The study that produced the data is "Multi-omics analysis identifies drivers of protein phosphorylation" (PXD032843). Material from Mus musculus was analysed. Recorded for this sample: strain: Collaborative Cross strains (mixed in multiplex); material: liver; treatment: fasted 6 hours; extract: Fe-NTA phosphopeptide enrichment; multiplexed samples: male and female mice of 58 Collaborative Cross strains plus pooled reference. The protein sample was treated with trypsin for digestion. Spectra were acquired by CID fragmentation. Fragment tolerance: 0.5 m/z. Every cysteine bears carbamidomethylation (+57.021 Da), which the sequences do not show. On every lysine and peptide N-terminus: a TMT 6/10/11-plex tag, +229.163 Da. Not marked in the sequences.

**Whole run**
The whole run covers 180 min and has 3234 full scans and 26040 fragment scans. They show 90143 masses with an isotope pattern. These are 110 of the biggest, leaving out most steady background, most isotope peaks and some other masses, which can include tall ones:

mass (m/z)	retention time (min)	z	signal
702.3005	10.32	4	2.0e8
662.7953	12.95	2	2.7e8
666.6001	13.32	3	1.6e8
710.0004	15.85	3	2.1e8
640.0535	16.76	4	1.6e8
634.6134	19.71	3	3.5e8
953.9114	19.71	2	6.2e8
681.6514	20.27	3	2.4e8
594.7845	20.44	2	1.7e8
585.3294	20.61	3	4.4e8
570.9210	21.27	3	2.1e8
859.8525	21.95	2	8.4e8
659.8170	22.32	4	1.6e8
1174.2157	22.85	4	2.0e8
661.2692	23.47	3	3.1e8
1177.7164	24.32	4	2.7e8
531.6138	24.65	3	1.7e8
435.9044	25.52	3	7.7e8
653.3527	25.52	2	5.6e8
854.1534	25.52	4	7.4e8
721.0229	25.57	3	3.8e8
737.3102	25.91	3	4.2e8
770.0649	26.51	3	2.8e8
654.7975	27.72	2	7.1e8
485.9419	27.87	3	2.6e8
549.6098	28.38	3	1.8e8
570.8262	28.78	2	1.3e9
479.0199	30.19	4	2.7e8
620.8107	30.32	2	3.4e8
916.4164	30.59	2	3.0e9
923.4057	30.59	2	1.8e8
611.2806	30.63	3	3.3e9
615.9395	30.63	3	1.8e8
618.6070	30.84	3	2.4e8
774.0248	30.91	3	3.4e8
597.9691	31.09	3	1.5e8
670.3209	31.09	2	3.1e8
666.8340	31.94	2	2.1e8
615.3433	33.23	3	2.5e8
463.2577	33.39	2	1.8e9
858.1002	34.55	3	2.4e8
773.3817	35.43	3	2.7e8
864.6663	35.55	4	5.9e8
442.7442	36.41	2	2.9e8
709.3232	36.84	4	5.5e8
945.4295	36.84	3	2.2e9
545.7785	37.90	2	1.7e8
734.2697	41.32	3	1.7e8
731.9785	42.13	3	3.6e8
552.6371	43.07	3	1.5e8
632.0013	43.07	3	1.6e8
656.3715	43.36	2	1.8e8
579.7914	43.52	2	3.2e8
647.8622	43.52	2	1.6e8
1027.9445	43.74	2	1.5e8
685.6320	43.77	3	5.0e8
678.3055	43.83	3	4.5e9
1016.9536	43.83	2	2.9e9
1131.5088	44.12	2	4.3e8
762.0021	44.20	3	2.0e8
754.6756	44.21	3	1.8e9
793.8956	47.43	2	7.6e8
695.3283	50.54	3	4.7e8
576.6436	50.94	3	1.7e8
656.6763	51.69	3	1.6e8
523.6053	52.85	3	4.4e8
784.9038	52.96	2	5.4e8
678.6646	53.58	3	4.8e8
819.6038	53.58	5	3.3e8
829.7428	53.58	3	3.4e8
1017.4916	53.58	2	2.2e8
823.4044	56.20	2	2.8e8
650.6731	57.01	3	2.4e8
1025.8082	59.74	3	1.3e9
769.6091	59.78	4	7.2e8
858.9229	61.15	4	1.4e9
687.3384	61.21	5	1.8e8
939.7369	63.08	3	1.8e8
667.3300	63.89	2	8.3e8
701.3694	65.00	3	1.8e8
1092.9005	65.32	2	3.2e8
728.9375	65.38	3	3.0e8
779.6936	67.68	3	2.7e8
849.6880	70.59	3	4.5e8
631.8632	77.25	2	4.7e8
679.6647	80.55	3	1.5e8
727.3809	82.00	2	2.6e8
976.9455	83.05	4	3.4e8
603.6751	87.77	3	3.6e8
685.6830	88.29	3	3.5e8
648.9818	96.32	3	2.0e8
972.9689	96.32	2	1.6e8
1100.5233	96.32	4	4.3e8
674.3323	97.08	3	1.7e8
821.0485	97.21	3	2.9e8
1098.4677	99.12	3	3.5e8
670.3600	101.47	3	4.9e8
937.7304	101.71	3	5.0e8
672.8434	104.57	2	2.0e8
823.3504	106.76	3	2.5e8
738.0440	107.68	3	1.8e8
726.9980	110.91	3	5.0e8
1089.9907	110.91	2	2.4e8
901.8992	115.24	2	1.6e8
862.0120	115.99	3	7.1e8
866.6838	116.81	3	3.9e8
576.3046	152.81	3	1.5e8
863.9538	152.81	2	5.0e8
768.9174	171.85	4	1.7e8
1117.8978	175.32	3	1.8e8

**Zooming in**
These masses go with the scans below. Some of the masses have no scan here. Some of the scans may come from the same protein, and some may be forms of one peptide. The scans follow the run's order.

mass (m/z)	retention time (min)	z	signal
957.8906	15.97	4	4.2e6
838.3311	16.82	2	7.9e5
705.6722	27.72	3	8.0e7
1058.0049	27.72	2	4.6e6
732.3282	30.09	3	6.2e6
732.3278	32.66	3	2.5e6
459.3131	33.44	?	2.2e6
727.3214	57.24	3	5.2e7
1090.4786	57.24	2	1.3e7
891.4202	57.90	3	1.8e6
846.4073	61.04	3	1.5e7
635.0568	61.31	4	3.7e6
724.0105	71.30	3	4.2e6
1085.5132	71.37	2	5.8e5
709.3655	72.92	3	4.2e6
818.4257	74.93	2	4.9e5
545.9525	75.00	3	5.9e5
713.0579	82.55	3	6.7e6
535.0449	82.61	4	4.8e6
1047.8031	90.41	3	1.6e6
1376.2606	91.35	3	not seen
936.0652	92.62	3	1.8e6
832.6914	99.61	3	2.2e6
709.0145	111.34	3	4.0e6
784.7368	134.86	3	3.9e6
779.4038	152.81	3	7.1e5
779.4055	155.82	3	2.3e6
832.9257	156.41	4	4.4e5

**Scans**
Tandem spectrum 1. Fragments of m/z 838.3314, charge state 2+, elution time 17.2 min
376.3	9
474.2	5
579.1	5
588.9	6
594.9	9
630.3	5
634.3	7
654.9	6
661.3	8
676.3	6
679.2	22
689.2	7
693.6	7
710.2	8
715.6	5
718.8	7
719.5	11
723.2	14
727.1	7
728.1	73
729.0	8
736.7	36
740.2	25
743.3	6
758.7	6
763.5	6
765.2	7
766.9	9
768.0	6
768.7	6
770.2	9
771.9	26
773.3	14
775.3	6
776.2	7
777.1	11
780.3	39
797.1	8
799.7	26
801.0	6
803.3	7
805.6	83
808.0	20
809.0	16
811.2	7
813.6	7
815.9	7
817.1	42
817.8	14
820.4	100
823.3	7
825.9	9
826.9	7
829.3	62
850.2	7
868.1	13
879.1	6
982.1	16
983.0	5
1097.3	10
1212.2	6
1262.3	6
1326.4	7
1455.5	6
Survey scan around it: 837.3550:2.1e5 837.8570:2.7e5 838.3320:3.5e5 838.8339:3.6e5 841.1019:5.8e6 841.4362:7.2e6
Peptide matches:
- LAS[Phospho]ESANDDNEDS (uncertain)
- LASES[Phospho]ANDDNEDS (outside chance)
The fragments leave the site open.
Peak labels for the leading candidate:
| m/z | ion |
|---|---|
| 579.1 | y5 |
| 808.0 | y7 |
| 879.1 | y8 |
| 1262.3 | y11 |
| 710.2 | b4 |
| 797.1 | b5 |
| 868.1 | b6 |
| 982.1 | b7 |
| 1097.3 | b8 |
| 1212.2 | b9 |
| 1326.4 | b10 |
| 1455.5 | b11 |
| 770.2 | b6-H3PO4 |
| 850.2 | b6-H2O |
| 829.3 | precursor-H2O^2 |
| 983.0 | b7+i |

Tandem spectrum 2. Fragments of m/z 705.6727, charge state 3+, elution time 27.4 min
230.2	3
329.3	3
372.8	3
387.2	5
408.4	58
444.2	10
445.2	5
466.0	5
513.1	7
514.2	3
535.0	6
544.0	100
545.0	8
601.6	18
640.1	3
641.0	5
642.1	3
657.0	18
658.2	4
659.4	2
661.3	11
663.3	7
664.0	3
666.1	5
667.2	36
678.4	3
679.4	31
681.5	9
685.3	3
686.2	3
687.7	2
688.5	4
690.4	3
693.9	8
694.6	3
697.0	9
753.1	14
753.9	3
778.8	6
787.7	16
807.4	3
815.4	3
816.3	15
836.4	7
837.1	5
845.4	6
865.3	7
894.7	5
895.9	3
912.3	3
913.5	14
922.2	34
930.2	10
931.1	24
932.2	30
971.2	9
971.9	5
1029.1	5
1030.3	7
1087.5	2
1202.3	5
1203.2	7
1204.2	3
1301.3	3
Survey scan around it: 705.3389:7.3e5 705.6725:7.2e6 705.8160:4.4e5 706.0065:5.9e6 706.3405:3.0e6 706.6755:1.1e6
Peptide matches:
- VDS[Phospho]SSEDGVDAKPDR (uncertain)
- VDSSS[Phospho]EDGVDAKPDR (outside chance)
- VDSS[Phospho]SEDGVDAKPDR (outside chance)
The fragments leave the site open.
Peak labels for the leading candidate:
| m/z | ion |
|---|---|
| 387.2 | y3 |
| 372.8 | y4^2 |
| 815.4 | y5 |
| 408.4 | y5^2 |
| 601.6 | y9^2 |
| 666.1 | y10^2 |
| 753.1 | y12^2 |
| 836.4 | y13^2 |
| 329.3 | b1 |
| 444.2 | b2 |
| 971.2 | b14^2 |
| 657.0 | y10-H2O^2 |
| 787.7 | y13-H3PO4^2 |
| 1087.5 | b9-H3PO4 |
| 922.2 | b14-H3PO4^2 |
| 544.0 | y8^2 or b8^2 |
| 816.3 | b6-H3PO4 or b12-H3PO4^2 |
| 913.5 | b13^2 or y6-NH3 |

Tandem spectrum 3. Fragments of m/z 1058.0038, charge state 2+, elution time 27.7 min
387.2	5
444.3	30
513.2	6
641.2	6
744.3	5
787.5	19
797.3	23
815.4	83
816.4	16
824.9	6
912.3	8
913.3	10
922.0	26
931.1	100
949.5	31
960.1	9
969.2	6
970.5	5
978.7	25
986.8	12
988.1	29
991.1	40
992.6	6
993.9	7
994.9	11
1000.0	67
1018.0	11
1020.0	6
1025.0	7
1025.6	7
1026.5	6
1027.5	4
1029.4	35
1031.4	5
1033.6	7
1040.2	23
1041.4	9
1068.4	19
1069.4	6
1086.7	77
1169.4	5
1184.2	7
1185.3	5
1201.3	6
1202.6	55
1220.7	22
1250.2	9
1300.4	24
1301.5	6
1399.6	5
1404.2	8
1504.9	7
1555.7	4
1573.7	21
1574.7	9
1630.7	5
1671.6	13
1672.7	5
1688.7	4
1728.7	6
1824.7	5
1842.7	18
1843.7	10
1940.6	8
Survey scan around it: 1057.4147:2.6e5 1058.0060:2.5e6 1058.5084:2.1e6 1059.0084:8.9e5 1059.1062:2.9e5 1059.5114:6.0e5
Peptide matches:
- VDS[Phospho]SSEDGVDAKPDR (favoured)
- VDSSS[Phospho]EDGVDAKPDR (outside chance)
- VDSS[Phospho]SEDGVDAKPDR (outside chance)
The fragments leave the site open.
Peak labels for the leading candidate:
| m/z | ion |
|---|---|
| 387.2 | y3 |
| 744.3 | y4 |
| 815.4 | y5 |
| 1086.7 | y8 |
| 1504.9 | y12 |
| 1671.6 | y13 |
| 444.3 | b2 |
| 1300.4 | b10 |
| 1728.7 | b12 |
| 797.3 | y5-H2O |
| 1399.6 | y11-H2O |
| 1573.7 | y13-H3PO4 |
| 787.5 | y13-H3PO4^2 |
| 1688.7 | y14-H3PO4 |
| 513.2 | b3-H3PO4 |
| 931.1 | b7-H3PO4 |
| 1068.4 | b8-H2O |
| 1202.6 | b10-H3PO4 |
| 1630.7 | b12-H3PO4 |
| 1842.7 | b14-H3PO4 |
| 922.0 | b14-H3PO4^2 |
| 913.3 | y6-NH3 or b13^2 |
| 1029.4 | b7 or y7 |
| 1069.4 | b8-H2O+i |
| 1301.5 | b10+i |
| 1574.7 | y13-H3PO4+i |
| 1672.7 | y13+i |
| 1843.7 | b14-H3PO4+i |

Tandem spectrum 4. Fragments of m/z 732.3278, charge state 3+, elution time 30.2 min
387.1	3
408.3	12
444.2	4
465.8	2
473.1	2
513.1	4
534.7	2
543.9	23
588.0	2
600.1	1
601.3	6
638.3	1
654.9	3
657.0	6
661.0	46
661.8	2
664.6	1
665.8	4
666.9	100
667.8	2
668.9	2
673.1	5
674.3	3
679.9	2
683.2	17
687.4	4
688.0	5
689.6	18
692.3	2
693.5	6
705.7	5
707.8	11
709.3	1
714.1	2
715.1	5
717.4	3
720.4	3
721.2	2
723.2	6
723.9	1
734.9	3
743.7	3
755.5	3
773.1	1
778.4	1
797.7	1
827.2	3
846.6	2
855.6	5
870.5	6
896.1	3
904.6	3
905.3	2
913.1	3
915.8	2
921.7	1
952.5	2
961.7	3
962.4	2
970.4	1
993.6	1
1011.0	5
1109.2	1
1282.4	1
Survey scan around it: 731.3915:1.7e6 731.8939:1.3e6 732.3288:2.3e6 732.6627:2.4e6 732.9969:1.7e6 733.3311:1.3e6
Peptide matches:
- VDS[Phospho]S[Phospho]SEDGVDAKPDR (favoured)
- VDS[Phospho]SS[Phospho]EDGVDAKPDR (outside chance)
The fragments leave the site open.
Peak labels for the leading candidate:
| m/z | ion |
|---|---|
| 387.1 | y3 |
| 408.3 | y5^2 |
| 465.8 | y6^2 |
| 543.9 | y8^2 |
| 601.3 | y9^2 |
| 665.8 | y10^2 |
| 444.2 | b2 |
| 1011.0 | b14^2 |
| 717.4 | b11-H2O^2 |
| 904.6 | b13-H3PO4^2 |

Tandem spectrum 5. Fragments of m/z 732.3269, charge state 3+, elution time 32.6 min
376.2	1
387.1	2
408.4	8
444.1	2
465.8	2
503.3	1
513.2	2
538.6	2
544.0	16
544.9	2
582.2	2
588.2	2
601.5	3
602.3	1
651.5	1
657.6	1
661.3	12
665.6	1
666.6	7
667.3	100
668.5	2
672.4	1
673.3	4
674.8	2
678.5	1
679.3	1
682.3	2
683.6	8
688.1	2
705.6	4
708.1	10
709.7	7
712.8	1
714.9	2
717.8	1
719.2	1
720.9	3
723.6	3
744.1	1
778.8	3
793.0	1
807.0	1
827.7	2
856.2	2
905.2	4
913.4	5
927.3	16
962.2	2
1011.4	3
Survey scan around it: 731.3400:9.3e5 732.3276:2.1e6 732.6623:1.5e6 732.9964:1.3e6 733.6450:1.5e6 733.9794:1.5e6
Peptide matches:
- VDS[Phospho]S[Phospho]SEDGVDAKPDR (uncertain)
- VDS[Phospho]SS[Phospho]EDGVDAKPDR (outside chance)
- VDSS[Phospho]S[Phospho]EDGVDAKPDR (outside chance)
The fragments leave the site open.
Peak labels for the leading candidate:
| m/z | ion |
|---|---|
| 408.4 | y5^2 |
| 544.0 | y8^2 |
| 601.5 | y9^2 |
| 709.7 | y11^2 |
| 913.4 | y6-NH3 |
| 962.2 | b14-H3PO4^2 |

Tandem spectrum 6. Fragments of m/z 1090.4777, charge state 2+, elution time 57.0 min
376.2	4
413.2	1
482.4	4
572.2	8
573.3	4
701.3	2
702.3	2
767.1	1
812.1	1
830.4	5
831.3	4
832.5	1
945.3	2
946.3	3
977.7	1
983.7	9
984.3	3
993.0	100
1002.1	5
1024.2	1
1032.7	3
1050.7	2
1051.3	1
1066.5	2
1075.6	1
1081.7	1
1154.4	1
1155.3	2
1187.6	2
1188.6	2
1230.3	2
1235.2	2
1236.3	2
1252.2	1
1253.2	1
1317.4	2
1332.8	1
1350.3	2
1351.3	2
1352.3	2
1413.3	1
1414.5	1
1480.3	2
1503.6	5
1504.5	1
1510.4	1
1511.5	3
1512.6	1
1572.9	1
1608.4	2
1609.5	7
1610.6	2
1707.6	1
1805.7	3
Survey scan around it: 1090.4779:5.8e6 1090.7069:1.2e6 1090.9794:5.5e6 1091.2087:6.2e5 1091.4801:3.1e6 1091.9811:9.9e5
Peptide matches:
- GGS[Phospho]S[Phospho]GEELEDEEPVK (secure)
Peak labels:
| m/z | ion |
|---|---|
| 376.2 | y1 |
| 572.2 | y3 |
| 701.3 | y4 |
| 830.4 | y5 |
| 945.3 | y6 |
| 993.0 | b7 |
| 1350.3 | b10 |
| 1608.4 | b12 |
| 413.2 | b3-H3PO4 |
| 1510.4 | b12-H3PO4 |
| 1351.3 | b10+i |

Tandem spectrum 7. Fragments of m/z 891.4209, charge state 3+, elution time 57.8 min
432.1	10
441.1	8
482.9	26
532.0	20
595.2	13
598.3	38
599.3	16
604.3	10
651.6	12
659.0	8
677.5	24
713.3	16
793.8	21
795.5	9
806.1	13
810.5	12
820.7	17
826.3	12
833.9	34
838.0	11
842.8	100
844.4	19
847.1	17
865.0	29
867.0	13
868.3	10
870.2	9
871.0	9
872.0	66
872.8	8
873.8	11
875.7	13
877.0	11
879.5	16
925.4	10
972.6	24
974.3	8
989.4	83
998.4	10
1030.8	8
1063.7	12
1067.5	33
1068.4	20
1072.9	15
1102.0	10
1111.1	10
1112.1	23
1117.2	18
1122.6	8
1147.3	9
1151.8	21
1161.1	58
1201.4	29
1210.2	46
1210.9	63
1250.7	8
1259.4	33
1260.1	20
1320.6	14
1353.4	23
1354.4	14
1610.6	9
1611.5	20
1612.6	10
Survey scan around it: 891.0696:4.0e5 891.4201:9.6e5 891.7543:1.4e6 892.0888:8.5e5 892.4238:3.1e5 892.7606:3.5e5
Peptide matches:
- TTPS[Phospho]PLRPPASGSEEENGDSVVH (probable)
Peak labels:
| m/z | ion |
|---|---|
| 441.1 | y4 |
| 1201.4 | y11 |
| 1610.6 | y16 |
| 806.1 | y16^2 |
| 989.4 | y19^2 |
| 1072.9 | y20^2 |
| 432.1 | b2 |
| 844.4 | b14^2 |
| 1030.8 | b17^2 |
| 1259.4 | b22^2 |
| 595.2 | y6-H2O |
| 1122.6 | y22-H3PO4^2 |
| 598.3 | b4-H3PO4 |
| 482.9 | b7-H3PO4^2 |
| 659.0 | b11-H3PO4^2 |
| 795.5 | b14-H3PO4^2 |
| 1067.5 | b19-H3PO4^2 |
| 1111.1 | b20-H3PO4^2 |
| 599.3 | b4-H3PO4+i |

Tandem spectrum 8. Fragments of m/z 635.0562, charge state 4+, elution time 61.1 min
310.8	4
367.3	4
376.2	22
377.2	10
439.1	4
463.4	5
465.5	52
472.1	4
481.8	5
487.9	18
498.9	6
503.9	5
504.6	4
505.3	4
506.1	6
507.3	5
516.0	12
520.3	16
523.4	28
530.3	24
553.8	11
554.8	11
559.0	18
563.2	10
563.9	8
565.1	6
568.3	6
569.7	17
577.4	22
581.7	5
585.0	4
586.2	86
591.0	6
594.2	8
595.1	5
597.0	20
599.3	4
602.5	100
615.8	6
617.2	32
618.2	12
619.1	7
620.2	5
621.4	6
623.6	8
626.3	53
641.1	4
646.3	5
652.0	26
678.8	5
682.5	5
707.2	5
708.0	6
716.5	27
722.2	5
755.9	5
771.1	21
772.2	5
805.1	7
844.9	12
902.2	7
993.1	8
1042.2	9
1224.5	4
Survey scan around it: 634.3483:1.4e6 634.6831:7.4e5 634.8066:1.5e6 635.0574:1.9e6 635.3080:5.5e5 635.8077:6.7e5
Peptide matches:
- GGS[Phospho]S[Phospho]GEELEDEEPVKK (secure)
Peak labels:
| m/z | ion |
|---|---|
| 376.2 | y1 |
| 367.3 | y2^2 |
| 465.5 | y4^2 |
| 652.0 | y7^2 |
| 516.0 | y9^3 |
| 559.0 | y10^3 |
| 902.2 | y11^2 |
| 553.8 | b8^2 |
| 755.9 | b12-H3PO4^2 |
| 716.5 | y8^2 or y2-NH3 |

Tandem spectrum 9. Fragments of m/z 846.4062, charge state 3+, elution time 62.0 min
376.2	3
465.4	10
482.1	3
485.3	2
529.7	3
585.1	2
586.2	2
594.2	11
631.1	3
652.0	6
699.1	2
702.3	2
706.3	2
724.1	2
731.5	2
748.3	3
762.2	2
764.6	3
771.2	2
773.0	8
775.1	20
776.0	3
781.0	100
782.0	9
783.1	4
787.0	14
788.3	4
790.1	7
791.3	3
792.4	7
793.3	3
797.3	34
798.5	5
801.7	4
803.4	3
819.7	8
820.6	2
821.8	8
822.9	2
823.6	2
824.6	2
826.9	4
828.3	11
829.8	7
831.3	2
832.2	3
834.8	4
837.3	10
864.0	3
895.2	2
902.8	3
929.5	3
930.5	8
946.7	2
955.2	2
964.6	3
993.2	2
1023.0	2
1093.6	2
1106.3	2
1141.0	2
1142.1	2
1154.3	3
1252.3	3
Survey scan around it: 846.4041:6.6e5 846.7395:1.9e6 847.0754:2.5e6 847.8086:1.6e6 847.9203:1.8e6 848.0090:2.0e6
Peptide matches:
- GGS[Phospho]S[Phospho]GEELEDEEPVKK (secure)
Peak labels:
| m/z | ion |
|---|---|
| 376.2 | y1 |
| 929.5 | y4 |
| 465.4 | y4^2 |
| 594.2 | y6^2 |
| 773.0 | y9^2 |
| 837.3 | y10^2 |
| 930.5 | y12^2 |
| 1106.3 | b8 |
| 902.8 | b14^2 |

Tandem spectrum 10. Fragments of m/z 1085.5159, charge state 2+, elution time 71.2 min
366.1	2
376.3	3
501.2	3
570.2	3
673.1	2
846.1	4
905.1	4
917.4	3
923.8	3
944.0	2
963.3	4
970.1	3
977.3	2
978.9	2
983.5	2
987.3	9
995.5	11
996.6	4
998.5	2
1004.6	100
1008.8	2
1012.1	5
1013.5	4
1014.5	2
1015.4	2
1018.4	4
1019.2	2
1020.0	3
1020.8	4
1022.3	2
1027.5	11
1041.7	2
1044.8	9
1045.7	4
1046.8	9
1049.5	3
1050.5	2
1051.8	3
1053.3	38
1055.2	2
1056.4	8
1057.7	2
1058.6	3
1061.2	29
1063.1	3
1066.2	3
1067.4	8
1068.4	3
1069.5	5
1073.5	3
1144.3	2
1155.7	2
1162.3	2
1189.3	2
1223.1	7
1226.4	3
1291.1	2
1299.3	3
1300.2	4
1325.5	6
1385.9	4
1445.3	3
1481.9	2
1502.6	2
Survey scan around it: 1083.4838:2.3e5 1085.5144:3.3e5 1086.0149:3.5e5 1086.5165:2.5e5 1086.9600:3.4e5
Peptide matches:
- SLAS[Phospho]FEAQGSGM[Oxidation]SSEK (favoured)
- S[Phospho]LASFEAQGSGM[Oxidation]SSEK (outside chance)
The fragments leave the site open.
Peak labels for the leading candidate:
| m/z | ion |
|---|---|
| 376.3 | y1 |
| 1027.5 | y8 |
| 1502.6 | y12 |
| 501.2 | b3 |
| 570.2 | b4-H3PO4 |
| 917.4 | b7-H3PO4 |
| 987.3 | a7 |

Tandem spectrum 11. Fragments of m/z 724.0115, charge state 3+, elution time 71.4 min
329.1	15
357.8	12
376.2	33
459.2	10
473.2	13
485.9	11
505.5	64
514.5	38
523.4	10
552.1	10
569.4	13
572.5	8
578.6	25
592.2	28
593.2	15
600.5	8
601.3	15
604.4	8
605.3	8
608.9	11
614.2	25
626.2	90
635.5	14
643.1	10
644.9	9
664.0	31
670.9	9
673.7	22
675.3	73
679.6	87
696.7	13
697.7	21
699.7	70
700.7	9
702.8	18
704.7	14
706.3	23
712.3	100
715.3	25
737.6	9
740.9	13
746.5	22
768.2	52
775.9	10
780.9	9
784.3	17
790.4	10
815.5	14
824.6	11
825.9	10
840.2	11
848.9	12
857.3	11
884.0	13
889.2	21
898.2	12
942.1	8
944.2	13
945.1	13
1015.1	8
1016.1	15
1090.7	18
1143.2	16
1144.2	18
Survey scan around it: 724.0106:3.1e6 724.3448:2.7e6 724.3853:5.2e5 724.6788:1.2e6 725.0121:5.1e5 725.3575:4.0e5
Peptide matches:
- SLAS[Phospho]FEAQGSGM[Oxidation]SSEK (favoured)
- S[Phospho]LASFEAQGSGM[Oxidation]SSEK (outside chance)
The fragments leave the site open.
Peak labels for the leading candidate:
| m/z | ion |
|---|---|
| 376.2 | y1 |
| 505.5 | y2 |
| 592.2 | y3 |
| 679.6 | y4 |
| 485.9 | y7^2 |
| 514.5 | y8^2 |
| 578.6 | y9^2 |
| 815.5 | b5 |
| 944.2 | b6 |
| 572.5 | b8^2 |
| 600.5 | b9^2 |
| 746.5 | b12^2 |
| 898.2 | b15^2 |
| 523.4 | b8-H3PO4^2 |
| 664.0 | b11-H2O^2 |
| 740.9 | b13-H3PO4^2 |
| 784.3 | b14-H3PO4^2 |
| 848.9 | b15-H3PO4^2 |
| 593.2 | y3+i |

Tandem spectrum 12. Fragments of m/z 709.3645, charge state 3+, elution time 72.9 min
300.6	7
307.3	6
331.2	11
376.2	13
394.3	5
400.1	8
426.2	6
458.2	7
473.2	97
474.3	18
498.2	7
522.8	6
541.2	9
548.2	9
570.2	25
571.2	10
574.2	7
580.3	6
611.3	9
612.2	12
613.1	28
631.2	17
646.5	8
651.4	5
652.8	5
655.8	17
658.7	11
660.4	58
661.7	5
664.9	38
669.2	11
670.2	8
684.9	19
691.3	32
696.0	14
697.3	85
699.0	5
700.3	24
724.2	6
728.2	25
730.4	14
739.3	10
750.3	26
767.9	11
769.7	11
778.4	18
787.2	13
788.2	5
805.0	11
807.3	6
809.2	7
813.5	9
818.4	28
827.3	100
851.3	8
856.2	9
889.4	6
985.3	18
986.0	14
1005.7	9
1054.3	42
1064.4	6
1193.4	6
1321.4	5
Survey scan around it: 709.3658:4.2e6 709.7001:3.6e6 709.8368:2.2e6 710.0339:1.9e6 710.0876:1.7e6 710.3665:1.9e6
Peptide matches:
- TPLGAS[Phospho]LDEQSSGTPK (favoured)
- T[Phospho]PLGASLDEQSSGTPK (outside chance)
The fragments leave the site open.
Peak labels for the leading candidate:
| m/z | ion |
|---|---|
| 376.2 | y1 |
| 473.2 | y2 |
| 574.2 | y3 |
| 631.2 | y4 |
| 331.2 | b1 |
| 541.2 | b3 |
| 669.2 | b5 |
| 1064.4 | b8 |
| 1193.4 | b9 |
| 1321.4 | b10 |
| 827.3 | b14^2 |
| 700.3 | y5-H2O |
| 522.8 | y8-H2O^2 |
| 889.4 | y15-H2O^2 |
| 651.4 | b5-H2O |
| 548.2 | b9-H3PO4^2 |
| 612.2 | b10-H3PO4^2 |
| 655.8 | b11-H3PO4^2 |
| 696.0 | b11-H2O^2 |
| 739.3 | b12-H2O^2 |
| 728.2 | b13-H3PO4^2 |
| 767.9 | b13-H2O^2 |
| 778.4 | b14-H3PO4^2 |
| 400.1 | a2 |
| 570.2 | a4 |
| 818.4 | b6-H2O or b14-H2O^2 |
| 474.3 | y2+i |

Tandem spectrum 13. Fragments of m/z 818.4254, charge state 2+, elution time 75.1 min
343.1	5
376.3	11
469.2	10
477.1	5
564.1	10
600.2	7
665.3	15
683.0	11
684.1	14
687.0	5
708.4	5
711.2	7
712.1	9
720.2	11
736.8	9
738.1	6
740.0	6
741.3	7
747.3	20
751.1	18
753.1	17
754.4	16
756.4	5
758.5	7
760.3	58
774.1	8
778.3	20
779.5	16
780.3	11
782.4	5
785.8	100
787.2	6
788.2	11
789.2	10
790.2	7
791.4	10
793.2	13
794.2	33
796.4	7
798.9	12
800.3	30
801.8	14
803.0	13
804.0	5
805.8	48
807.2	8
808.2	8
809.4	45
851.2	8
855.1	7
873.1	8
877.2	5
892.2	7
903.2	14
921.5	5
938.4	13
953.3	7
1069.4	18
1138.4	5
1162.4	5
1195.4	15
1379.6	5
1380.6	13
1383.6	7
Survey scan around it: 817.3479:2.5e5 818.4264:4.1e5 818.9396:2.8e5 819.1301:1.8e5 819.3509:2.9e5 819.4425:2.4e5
Peptide matches:
- IGS[Phospho]MSSVTSTK (probable)
Peak labels:
| m/z | ion |
|---|---|
| 376.3 | y1 |
| 477.1 | y2 |
| 564.1 | y3 |
| 665.3 | y4 |
| 851.2 | y6 |
| 938.4 | y7 |
| 1069.4 | y8 |
| 343.1 | b1 |
| 747.3 | y5-NH3 |
| 921.5 | y7-NH3 |
| 1138.4 | y9-H3PO4 |
| 1195.4 | y10-H3PO4 |
| 469.2 | b3-H3PO4 |
| 600.2 | b4-H3PO4 |
| 774.1 | b6-H3PO4 |
| 953.3 | b7-H2O |
| 1162.4 | b10-H3PO4 |
| 809.4 | precursor-H2O^2 |

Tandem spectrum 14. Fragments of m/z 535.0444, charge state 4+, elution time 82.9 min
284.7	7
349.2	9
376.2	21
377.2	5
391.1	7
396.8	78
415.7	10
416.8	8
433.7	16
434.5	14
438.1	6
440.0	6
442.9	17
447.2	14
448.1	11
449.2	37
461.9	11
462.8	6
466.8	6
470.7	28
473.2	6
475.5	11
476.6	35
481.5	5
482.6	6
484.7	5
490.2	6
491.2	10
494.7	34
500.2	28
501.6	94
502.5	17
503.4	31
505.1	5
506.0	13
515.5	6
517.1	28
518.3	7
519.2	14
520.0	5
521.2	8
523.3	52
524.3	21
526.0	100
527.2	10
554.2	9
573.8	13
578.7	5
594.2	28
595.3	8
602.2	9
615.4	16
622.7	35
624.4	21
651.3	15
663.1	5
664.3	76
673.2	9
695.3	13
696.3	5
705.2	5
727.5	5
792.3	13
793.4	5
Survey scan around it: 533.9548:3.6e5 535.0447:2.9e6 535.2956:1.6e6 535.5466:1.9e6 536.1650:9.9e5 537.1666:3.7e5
Peptide matches:
- RLS[Phospho]EQLAHTPTAFK (secure)
Peak labels:
| m/z | ion |
|---|---|
| 376.2 | y1 |
| 523.3 | y2 |
| 594.2 | y3 |
| 695.3 | y4 |
| 792.3 | y5 |
| 396.8 | y5^2 |
| 554.2 | b7^2 |
| 622.7 | b8^2 |
| 284.7 | b3-H3PO4^2 |
| 349.2 | b4-H3PO4^2 |
| 573.8 | b8-H3PO4^2 |
| 624.4 | b9-H3PO4^2 |
| 664.3 | b9-H2O^2 |
| 449.2 | b10-H3PO4^3 or b9^3 |
| 673.2 | b10-H3PO4^2 or b9^2 |
| 377.2 | y1+i |
| 524.3 | y2+i |
| 595.3 | y3+i |
| 696.3 | y4+i |
| 793.4 | y5+i |

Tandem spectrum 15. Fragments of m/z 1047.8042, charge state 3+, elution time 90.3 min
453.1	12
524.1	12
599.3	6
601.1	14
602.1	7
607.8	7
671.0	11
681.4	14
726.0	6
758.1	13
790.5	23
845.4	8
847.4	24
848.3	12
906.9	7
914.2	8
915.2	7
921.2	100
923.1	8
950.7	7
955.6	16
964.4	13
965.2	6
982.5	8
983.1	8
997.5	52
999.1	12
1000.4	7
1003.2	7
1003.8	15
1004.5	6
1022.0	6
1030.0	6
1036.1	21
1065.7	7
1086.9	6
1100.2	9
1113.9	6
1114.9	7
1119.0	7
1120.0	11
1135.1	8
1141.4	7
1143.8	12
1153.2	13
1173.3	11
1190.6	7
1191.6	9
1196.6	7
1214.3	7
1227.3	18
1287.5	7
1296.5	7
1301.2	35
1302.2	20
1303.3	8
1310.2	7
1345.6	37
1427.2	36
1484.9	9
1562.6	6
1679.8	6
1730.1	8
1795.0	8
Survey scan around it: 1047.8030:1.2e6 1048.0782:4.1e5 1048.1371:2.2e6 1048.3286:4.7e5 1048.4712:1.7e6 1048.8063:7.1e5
Peptide matches:
- SHTVTTTTSSFAENFSTTS[Phospho]SSFAYDR (uncertain)
- SHTVTTTTSSFAENFSTTSS[Phospho]SFAYDR (outside chance)
- SHTVTTTTSSFAENFSTT[Phospho]SSSFAYDR (outside chance)
- SHTVTTTTSSFAENFST[Phospho]TSSSFAYDR (outside chance)
The fragments leave the site open.
Peak labels for the leading candidate:
| m/z | ion |
|---|---|
| 453.1 | y3 |
| 524.1 | y4 |
| 671.0 | y5 |
| 758.1 | y6 |
| 845.4 | y7 |
| 1214.3 | y10 |
| 1301.2 | y11 |
| 1562.6 | y13 |
| 999.1 | y17^2 |
| 726.0 | b12^2 |
| 790.5 | b13^2 |
| 847.4 | b14^2 |
| 921.2 | b15^2 |
| 964.4 | b16^2 |
| 1065.7 | b18^2 |
| 914.2 | y8-H3PO4 |
| 1100.2 | b19-H3PO4^2 |
| 1296.5 | b23-H3PO4^2 |
| 1143.8 | y20^2 or b20-H3PO4^2 |
| 1227.3 | b21-NH3^2 or b21-H2O^2 |
| 1302.2 | y11+i |

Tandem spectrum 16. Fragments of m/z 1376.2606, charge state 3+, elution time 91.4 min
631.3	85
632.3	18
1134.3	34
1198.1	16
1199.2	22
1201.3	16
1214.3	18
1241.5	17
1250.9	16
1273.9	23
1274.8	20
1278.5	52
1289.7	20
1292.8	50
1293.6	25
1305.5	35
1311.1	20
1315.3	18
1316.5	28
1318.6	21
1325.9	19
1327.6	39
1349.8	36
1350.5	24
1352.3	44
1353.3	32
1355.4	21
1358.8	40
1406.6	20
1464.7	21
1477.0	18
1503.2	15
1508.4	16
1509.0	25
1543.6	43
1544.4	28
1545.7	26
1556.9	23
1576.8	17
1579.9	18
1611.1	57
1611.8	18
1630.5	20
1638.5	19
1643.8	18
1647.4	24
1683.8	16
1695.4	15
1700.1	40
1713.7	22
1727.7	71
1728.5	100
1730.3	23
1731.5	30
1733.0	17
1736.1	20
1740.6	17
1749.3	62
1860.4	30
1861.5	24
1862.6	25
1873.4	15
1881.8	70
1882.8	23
Peptide matches: no reliable match

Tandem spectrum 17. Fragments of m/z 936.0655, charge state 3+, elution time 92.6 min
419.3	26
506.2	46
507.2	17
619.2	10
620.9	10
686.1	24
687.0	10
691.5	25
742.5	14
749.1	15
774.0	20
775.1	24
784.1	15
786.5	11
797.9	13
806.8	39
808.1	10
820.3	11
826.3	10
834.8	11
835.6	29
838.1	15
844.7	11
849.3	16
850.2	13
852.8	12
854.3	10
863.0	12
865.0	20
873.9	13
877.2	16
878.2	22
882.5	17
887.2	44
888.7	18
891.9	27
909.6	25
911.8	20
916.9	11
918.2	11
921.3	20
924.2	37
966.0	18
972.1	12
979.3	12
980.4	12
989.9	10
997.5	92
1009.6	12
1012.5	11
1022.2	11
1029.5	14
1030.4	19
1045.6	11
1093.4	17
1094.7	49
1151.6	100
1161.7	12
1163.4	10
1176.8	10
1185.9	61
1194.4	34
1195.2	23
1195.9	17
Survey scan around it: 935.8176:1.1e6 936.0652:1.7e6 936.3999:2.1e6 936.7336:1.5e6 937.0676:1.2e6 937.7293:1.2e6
Peptide matches:
- HS[Phospho]SYPAGTEEDEGMEEELSPFR (uncertain)
- HSS[Phospho]YPAGTEEDEGMEEELSPFR (outside chance)
- HSSYPAGT[Phospho]EEDEGMEEELSPFR (outside chance)
The fragments leave the site open.
Peak labels for the leading candidate:
| m/z | ion |
|---|---|
| 419.3 | y3 |
| 506.2 | y4 |
| 619.2 | y5 |
| 1194.4 | y10 |
| 1093.4 | y19^2 |
| 742.5 | b11^2 |
| 806.8 | b12^2 |
| 1094.7 | b17^2 |
| 854.3 | b6-H3PO4 |
| 786.5 | b13-H3PO4^2 |
| 1045.6 | b17-H3PO4^2 |
| 784.1 | b4 or y13^2 |
| 507.2 | y4+i |

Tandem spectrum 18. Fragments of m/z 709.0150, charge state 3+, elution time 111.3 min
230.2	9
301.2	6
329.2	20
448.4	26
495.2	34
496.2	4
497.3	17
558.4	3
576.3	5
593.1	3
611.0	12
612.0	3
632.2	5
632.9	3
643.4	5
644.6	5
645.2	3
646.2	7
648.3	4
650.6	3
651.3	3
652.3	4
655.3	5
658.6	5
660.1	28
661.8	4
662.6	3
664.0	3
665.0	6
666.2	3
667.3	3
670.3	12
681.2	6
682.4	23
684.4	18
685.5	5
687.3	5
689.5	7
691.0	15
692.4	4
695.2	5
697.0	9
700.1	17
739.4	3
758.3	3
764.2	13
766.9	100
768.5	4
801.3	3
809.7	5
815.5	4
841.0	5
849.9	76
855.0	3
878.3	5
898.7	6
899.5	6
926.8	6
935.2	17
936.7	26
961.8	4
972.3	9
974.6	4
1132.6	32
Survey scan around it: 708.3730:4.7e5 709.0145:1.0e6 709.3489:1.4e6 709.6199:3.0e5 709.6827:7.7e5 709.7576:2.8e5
Peptide matches:
- VPS[Phospho]PFRPSALPGMCGSR (secure)
Peak labels:
| m/z | ion |
|---|---|
| 667.3 | y6 |
| 764.2 | y7 |
| 1132.6 | y11 |
| 766.9 | y14^2 |
| 329.2 | b1 |
| 801.3 | y15-H3PO4^2 |
| 495.2 | b3-H3PO4 |
| 739.4 | b5-H3PO4 |
| 448.4 | b6-H3PO4^2 |
| 855.0 | b14-H3PO4^2 |
| 497.3 | b6^2 or b7-H3PO4^2 |
| 849.9 | y16-H3PO4^2 or y15^2 |
| 496.2 | b3-H3PO4+i |

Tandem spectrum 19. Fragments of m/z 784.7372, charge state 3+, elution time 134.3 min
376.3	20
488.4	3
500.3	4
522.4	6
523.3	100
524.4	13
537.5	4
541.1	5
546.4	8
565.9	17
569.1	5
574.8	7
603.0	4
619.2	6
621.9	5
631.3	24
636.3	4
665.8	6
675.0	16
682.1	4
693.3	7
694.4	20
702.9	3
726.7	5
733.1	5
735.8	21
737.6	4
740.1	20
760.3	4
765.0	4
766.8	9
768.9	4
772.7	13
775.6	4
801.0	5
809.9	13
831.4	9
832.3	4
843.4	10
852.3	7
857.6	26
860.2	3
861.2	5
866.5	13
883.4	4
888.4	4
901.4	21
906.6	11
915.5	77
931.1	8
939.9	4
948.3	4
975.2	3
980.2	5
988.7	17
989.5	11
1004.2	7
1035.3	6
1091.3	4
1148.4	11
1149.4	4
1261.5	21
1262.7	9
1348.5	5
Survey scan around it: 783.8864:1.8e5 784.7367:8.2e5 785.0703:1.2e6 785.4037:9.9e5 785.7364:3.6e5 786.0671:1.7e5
Peptide matches:
- M[Oxidation]LENQSSLLSGSS[Phospho]GIFK (uncertain)
- M[Oxidation]LENQSSLLSGS[Phospho]SGIFK (outside chance)
- M[Oxidation]LENQSSLLS[Phospho]GSSGIFK (outside chance)
The fragments leave the site open.
Peak labels for the leading candidate:
| m/z | ion |
|---|---|
| 376.3 | y1 |
| 523.3 | y2 |
| 636.3 | y3 |
| 693.3 | y4 |
| 546.4 | y8^2 |
| 603.0 | y9^2 |
| 702.9 | y11^2 |
| 619.2 | b3 |
| 948.3 | b6 |
| 1035.3 | b7 |
| 1148.4 | b8 |
| 574.8 | b8^2 |
| 1261.5 | b9 |
| 631.3 | b9^2 |
| 1348.5 | b10 |
| 675.0 | b10^2 |
| 915.5 | b15^2 |
| 565.9 | b8-H2O^2 |
| 809.9 | b14-H3PO4^2 |
| 866.5 | b15-H3PO4^2 |
| 694.4 | b11-H2O^2 or y11-NH3^2 |
| 843.4 | b5-H2O or y5-NH3 |
| 906.6 | y7-H3PO4 or b15-H2O^2 |
| 988.7 | y16^2 or b16^2 |
| 524.4 | y2+i |
| 1149.4 | b8+i |
| 1262.7 | b9+i |

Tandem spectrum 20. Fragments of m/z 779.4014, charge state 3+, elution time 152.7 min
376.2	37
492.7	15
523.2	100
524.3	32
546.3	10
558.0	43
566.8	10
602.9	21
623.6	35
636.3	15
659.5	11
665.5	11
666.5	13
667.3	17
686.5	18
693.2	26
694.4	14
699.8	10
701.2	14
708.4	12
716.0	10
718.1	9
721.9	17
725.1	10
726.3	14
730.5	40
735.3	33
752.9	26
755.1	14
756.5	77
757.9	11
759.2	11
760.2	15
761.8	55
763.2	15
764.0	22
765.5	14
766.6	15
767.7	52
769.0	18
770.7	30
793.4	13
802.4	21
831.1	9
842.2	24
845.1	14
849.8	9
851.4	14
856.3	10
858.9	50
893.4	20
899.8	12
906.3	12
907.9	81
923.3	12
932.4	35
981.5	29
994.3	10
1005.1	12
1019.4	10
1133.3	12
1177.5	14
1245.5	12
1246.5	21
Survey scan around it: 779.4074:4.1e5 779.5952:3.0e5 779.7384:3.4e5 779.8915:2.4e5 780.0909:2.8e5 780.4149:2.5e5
Peptide matches:
- MLENQSSLLS[Phospho]GSSGIFK (uncertain)
- MLENQSSLLSGSS[Phospho]GIFK (outside chance)
- MLENQSSLLSGS[Phospho]SGIFK (outside chance)
The fragments leave the site open.
Peak labels for the leading candidate:
| m/z | ion |
|---|---|
| 376.2 | y1 |
| 523.2 | y2 |
| 636.3 | y3 |
| 693.2 | y4 |
| 546.3 | y8^2 |
| 602.9 | y9^2 |
| 659.5 | y10^2 |
| 1019.4 | b7 |
| 566.8 | b8^2 |
| 1245.5 | b9 |
| 623.6 | b9^2 |
| 735.3 | b11^2 |
| 907.9 | b15^2 |
| 558.0 | b8-H2O^2 |
| 686.5 | b11-H3PO4^2 |
| 932.4 | b6 or y15^2 |
| 524.3 | y2+i |
| 694.4 | y4+i |

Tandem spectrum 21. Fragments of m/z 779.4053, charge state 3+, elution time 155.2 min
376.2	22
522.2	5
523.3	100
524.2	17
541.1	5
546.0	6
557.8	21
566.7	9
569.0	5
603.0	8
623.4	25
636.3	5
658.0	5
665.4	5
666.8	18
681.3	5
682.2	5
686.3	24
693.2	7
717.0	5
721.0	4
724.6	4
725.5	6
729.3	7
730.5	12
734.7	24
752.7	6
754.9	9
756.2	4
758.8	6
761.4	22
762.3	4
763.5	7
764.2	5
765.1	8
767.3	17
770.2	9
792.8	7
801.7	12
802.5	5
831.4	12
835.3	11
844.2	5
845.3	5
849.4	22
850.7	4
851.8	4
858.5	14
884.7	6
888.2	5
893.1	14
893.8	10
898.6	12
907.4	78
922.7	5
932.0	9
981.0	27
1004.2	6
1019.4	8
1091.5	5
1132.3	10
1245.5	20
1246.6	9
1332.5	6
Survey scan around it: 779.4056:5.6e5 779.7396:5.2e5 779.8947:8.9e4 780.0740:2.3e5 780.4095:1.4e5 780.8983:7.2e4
Peptide matches:
- MLENQSSLLSGSS[Phospho]GIFK (uncertain)
- MLENQSSLLSGS[Phospho]SGIFK (outside chance)
- MLENQSSLLS[Phospho]GSSGIFK (outside chance)
The fragments leave the site open.
Peak labels for the leading candidate:
| m/z | ion |
|---|---|
| 376.2 | y1 |
| 523.3 | y2 |
| 636.3 | y3 |
| 1091.5 | y8 |
| 603.0 | y9^2 |
| 845.3 | b5 |
| 1019.4 | b7 |
| 1132.3 | b8 |
| 566.7 | b8^2 |
| 1245.5 | b9 |
| 623.4 | b9^2 |
| 1332.5 | b10 |
| 666.8 | b10^2 |
| 907.4 | b15^2 |
| 981.0 | b16^2 |
| 849.4 | y6-H3PO4 |
| 761.4 | y13-H3PO4^2 |
| 557.8 | b8-H2O^2 |
| 686.3 | b11-H2O^2 |
| 898.6 | b15-H2O^2 |
| 858.5 | b15-H3PO4^2 or y14-H2O^2 |
| 932.0 | y15^2 or b16-H3PO4^2 |
| 524.2 | y2+i |
| 1246.6 | b9+i |

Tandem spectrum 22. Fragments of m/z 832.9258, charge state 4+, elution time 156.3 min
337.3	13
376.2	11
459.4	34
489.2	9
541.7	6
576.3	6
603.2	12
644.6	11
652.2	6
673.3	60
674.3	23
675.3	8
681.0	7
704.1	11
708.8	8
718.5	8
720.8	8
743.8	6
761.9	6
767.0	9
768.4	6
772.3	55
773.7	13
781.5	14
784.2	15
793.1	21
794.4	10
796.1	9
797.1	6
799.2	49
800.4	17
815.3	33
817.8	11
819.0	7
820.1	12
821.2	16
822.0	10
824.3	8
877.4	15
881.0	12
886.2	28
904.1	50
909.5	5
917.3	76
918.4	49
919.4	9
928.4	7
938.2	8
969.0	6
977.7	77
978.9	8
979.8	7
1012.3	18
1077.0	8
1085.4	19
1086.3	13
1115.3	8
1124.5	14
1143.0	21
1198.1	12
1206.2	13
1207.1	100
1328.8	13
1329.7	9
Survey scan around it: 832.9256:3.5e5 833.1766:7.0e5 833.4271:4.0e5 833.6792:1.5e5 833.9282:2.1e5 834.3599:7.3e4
Peptide matches:
- KQS[Phospho]LYEEENFFSENQPFPSLK (uncertain)
- KQSLY[Phospho]EEENFFSENQPFPSLK (uncertain)
The fragments leave the site open.
Peak labels for the leading candidate:
| m/z | ion |
|---|---|
| 376.2 | y1 |
| 489.2 | y2 |
| 576.3 | y3 |
| 673.3 | y4 |
| 337.3 | y4^2 |
| 917.3 | y6 |
| 459.4 | y6^2 |
| 761.9 | y11^2 |
| 644.6 | b6^2 |
| 708.8 | b7^2 |
| 773.7 | b8^2 |
| 904.1 | b10^2 |
| 977.7 | b11^2 |
| 1085.4 | b13^2 |
| 1143.0 | b14^2 |
| 1328.8 | b17^2 |
| 781.5 | b9-H3PO4^2 |
| 928.4 | b11-H3PO4^2 |
| 1206.2 | b16-H3PO4^2 |
| 674.3 | y4+i |
| 918.4 | y6+i |

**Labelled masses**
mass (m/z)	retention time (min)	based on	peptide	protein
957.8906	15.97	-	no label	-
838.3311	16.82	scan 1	LAS[Phospho]ESANDDNEDS (site uncertain)	Hdgfl2
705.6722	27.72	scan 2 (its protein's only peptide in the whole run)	VDS[Phospho]SSEDGVDAKPDR (site uncertain)	Casp7 (rests on one peptide)
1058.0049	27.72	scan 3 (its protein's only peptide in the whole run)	VDS[Phospho]SSEDGVDAKPDR (site uncertain)	Casp7 (rests on one peptide)
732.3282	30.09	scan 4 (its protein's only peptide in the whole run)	VDS[Phospho]S[Phospho]SEDGVDAKPDR (site uncertain)	Casp7 (rests on one peptide)
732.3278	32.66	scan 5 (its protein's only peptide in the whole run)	VDS[Phospho]S[Phospho]SEDGVDAKPDR (site uncertain)	Casp7 (rests on one peptide)
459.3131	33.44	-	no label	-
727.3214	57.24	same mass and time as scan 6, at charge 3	GGS[Phospho]S[Phospho]GEELEDEEPVK	Hdgfl2
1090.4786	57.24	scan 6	GGS[Phospho]S[Phospho]GEELEDEEPVK	Hdgfl2
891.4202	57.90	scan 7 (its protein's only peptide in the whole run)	TTPS[Phospho]PLRPPASGSEEENGDSVVH	Lratd2 (rests on one peptide)
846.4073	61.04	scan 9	GGS[Phospho]S[Phospho]GEELEDEEPVKK	Hdgfl2
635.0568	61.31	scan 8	GGS[Phospho]S[Phospho]GEELEDEEPVKK	Hdgfl2
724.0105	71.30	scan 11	SLAS[Phospho]FEAQGSGM[Oxidation]SSEK (site uncertain)	Itprid2
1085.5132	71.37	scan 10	SLAS[Phospho]FEAQGSGM[Oxidation]SSEK (site uncertain)	Itprid2
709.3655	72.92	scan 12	TPLGAS[Phospho]LDEQSSGTPK (site uncertain)	Itprid2
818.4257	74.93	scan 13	IGS[Phospho]MSSVTSTK	Itprid2
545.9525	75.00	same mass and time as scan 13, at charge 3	IGS[Phospho]MSSVTSTK	Itprid2
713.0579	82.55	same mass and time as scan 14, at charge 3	RLS[Phospho]EQLAHTPTAFK	Pi4kb
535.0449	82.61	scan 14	RLS[Phospho]EQLAHTPTAFK	Pi4kb
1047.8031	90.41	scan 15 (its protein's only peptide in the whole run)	SHTVTTTTSSFAENFSTTS[Phospho]SSFAYDR (site uncertain)	Cmtm8 (rests on one peptide)
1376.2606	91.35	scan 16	no label	-
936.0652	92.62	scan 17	HS[Phospho]SYPAGTEEDEGMEEELSPFR (site uncertain)	Bad
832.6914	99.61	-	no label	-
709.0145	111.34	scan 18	VPS[Phospho]PFRPSALPGMCGSR	Itprid2
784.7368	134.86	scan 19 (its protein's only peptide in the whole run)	M[Oxidation]LENQSSLLSGSS[Phospho]GIFK (site uncertain)	Slc16a10 (rests on one peptide)
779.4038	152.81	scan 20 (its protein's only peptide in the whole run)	MLENQSSLLS[Phospho]GSSGIFK (site uncertain)	Slc16a10 (rests on one peptide)
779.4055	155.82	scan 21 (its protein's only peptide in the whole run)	MLENQSSLLSGSS[Phospho]GIFK (site uncertain)	Slc16a10 (rests on one peptide)
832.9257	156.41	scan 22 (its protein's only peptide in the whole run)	KQS[Phospho]LYEEENFFSENQPFPSLK (site uncertain)	Gpcpd1 (rests on one peptide)

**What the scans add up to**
- Scans 1, 6, 8 and 9: 3 peptides of Hepatoma-derived growth factor-related protein 2 (Hdgfl2, Q3UMU9). These scans cover residues 364-379 and 657-669 of its 669 residues.
- Scans 10, 11, 12, 13 and 18: 4 peptides of Protein ITPRID2 (Itprid2, Q922B9). These scans cover residues 85-100, 266-276, 664-679 and 1034-1050 of its 1252 residues.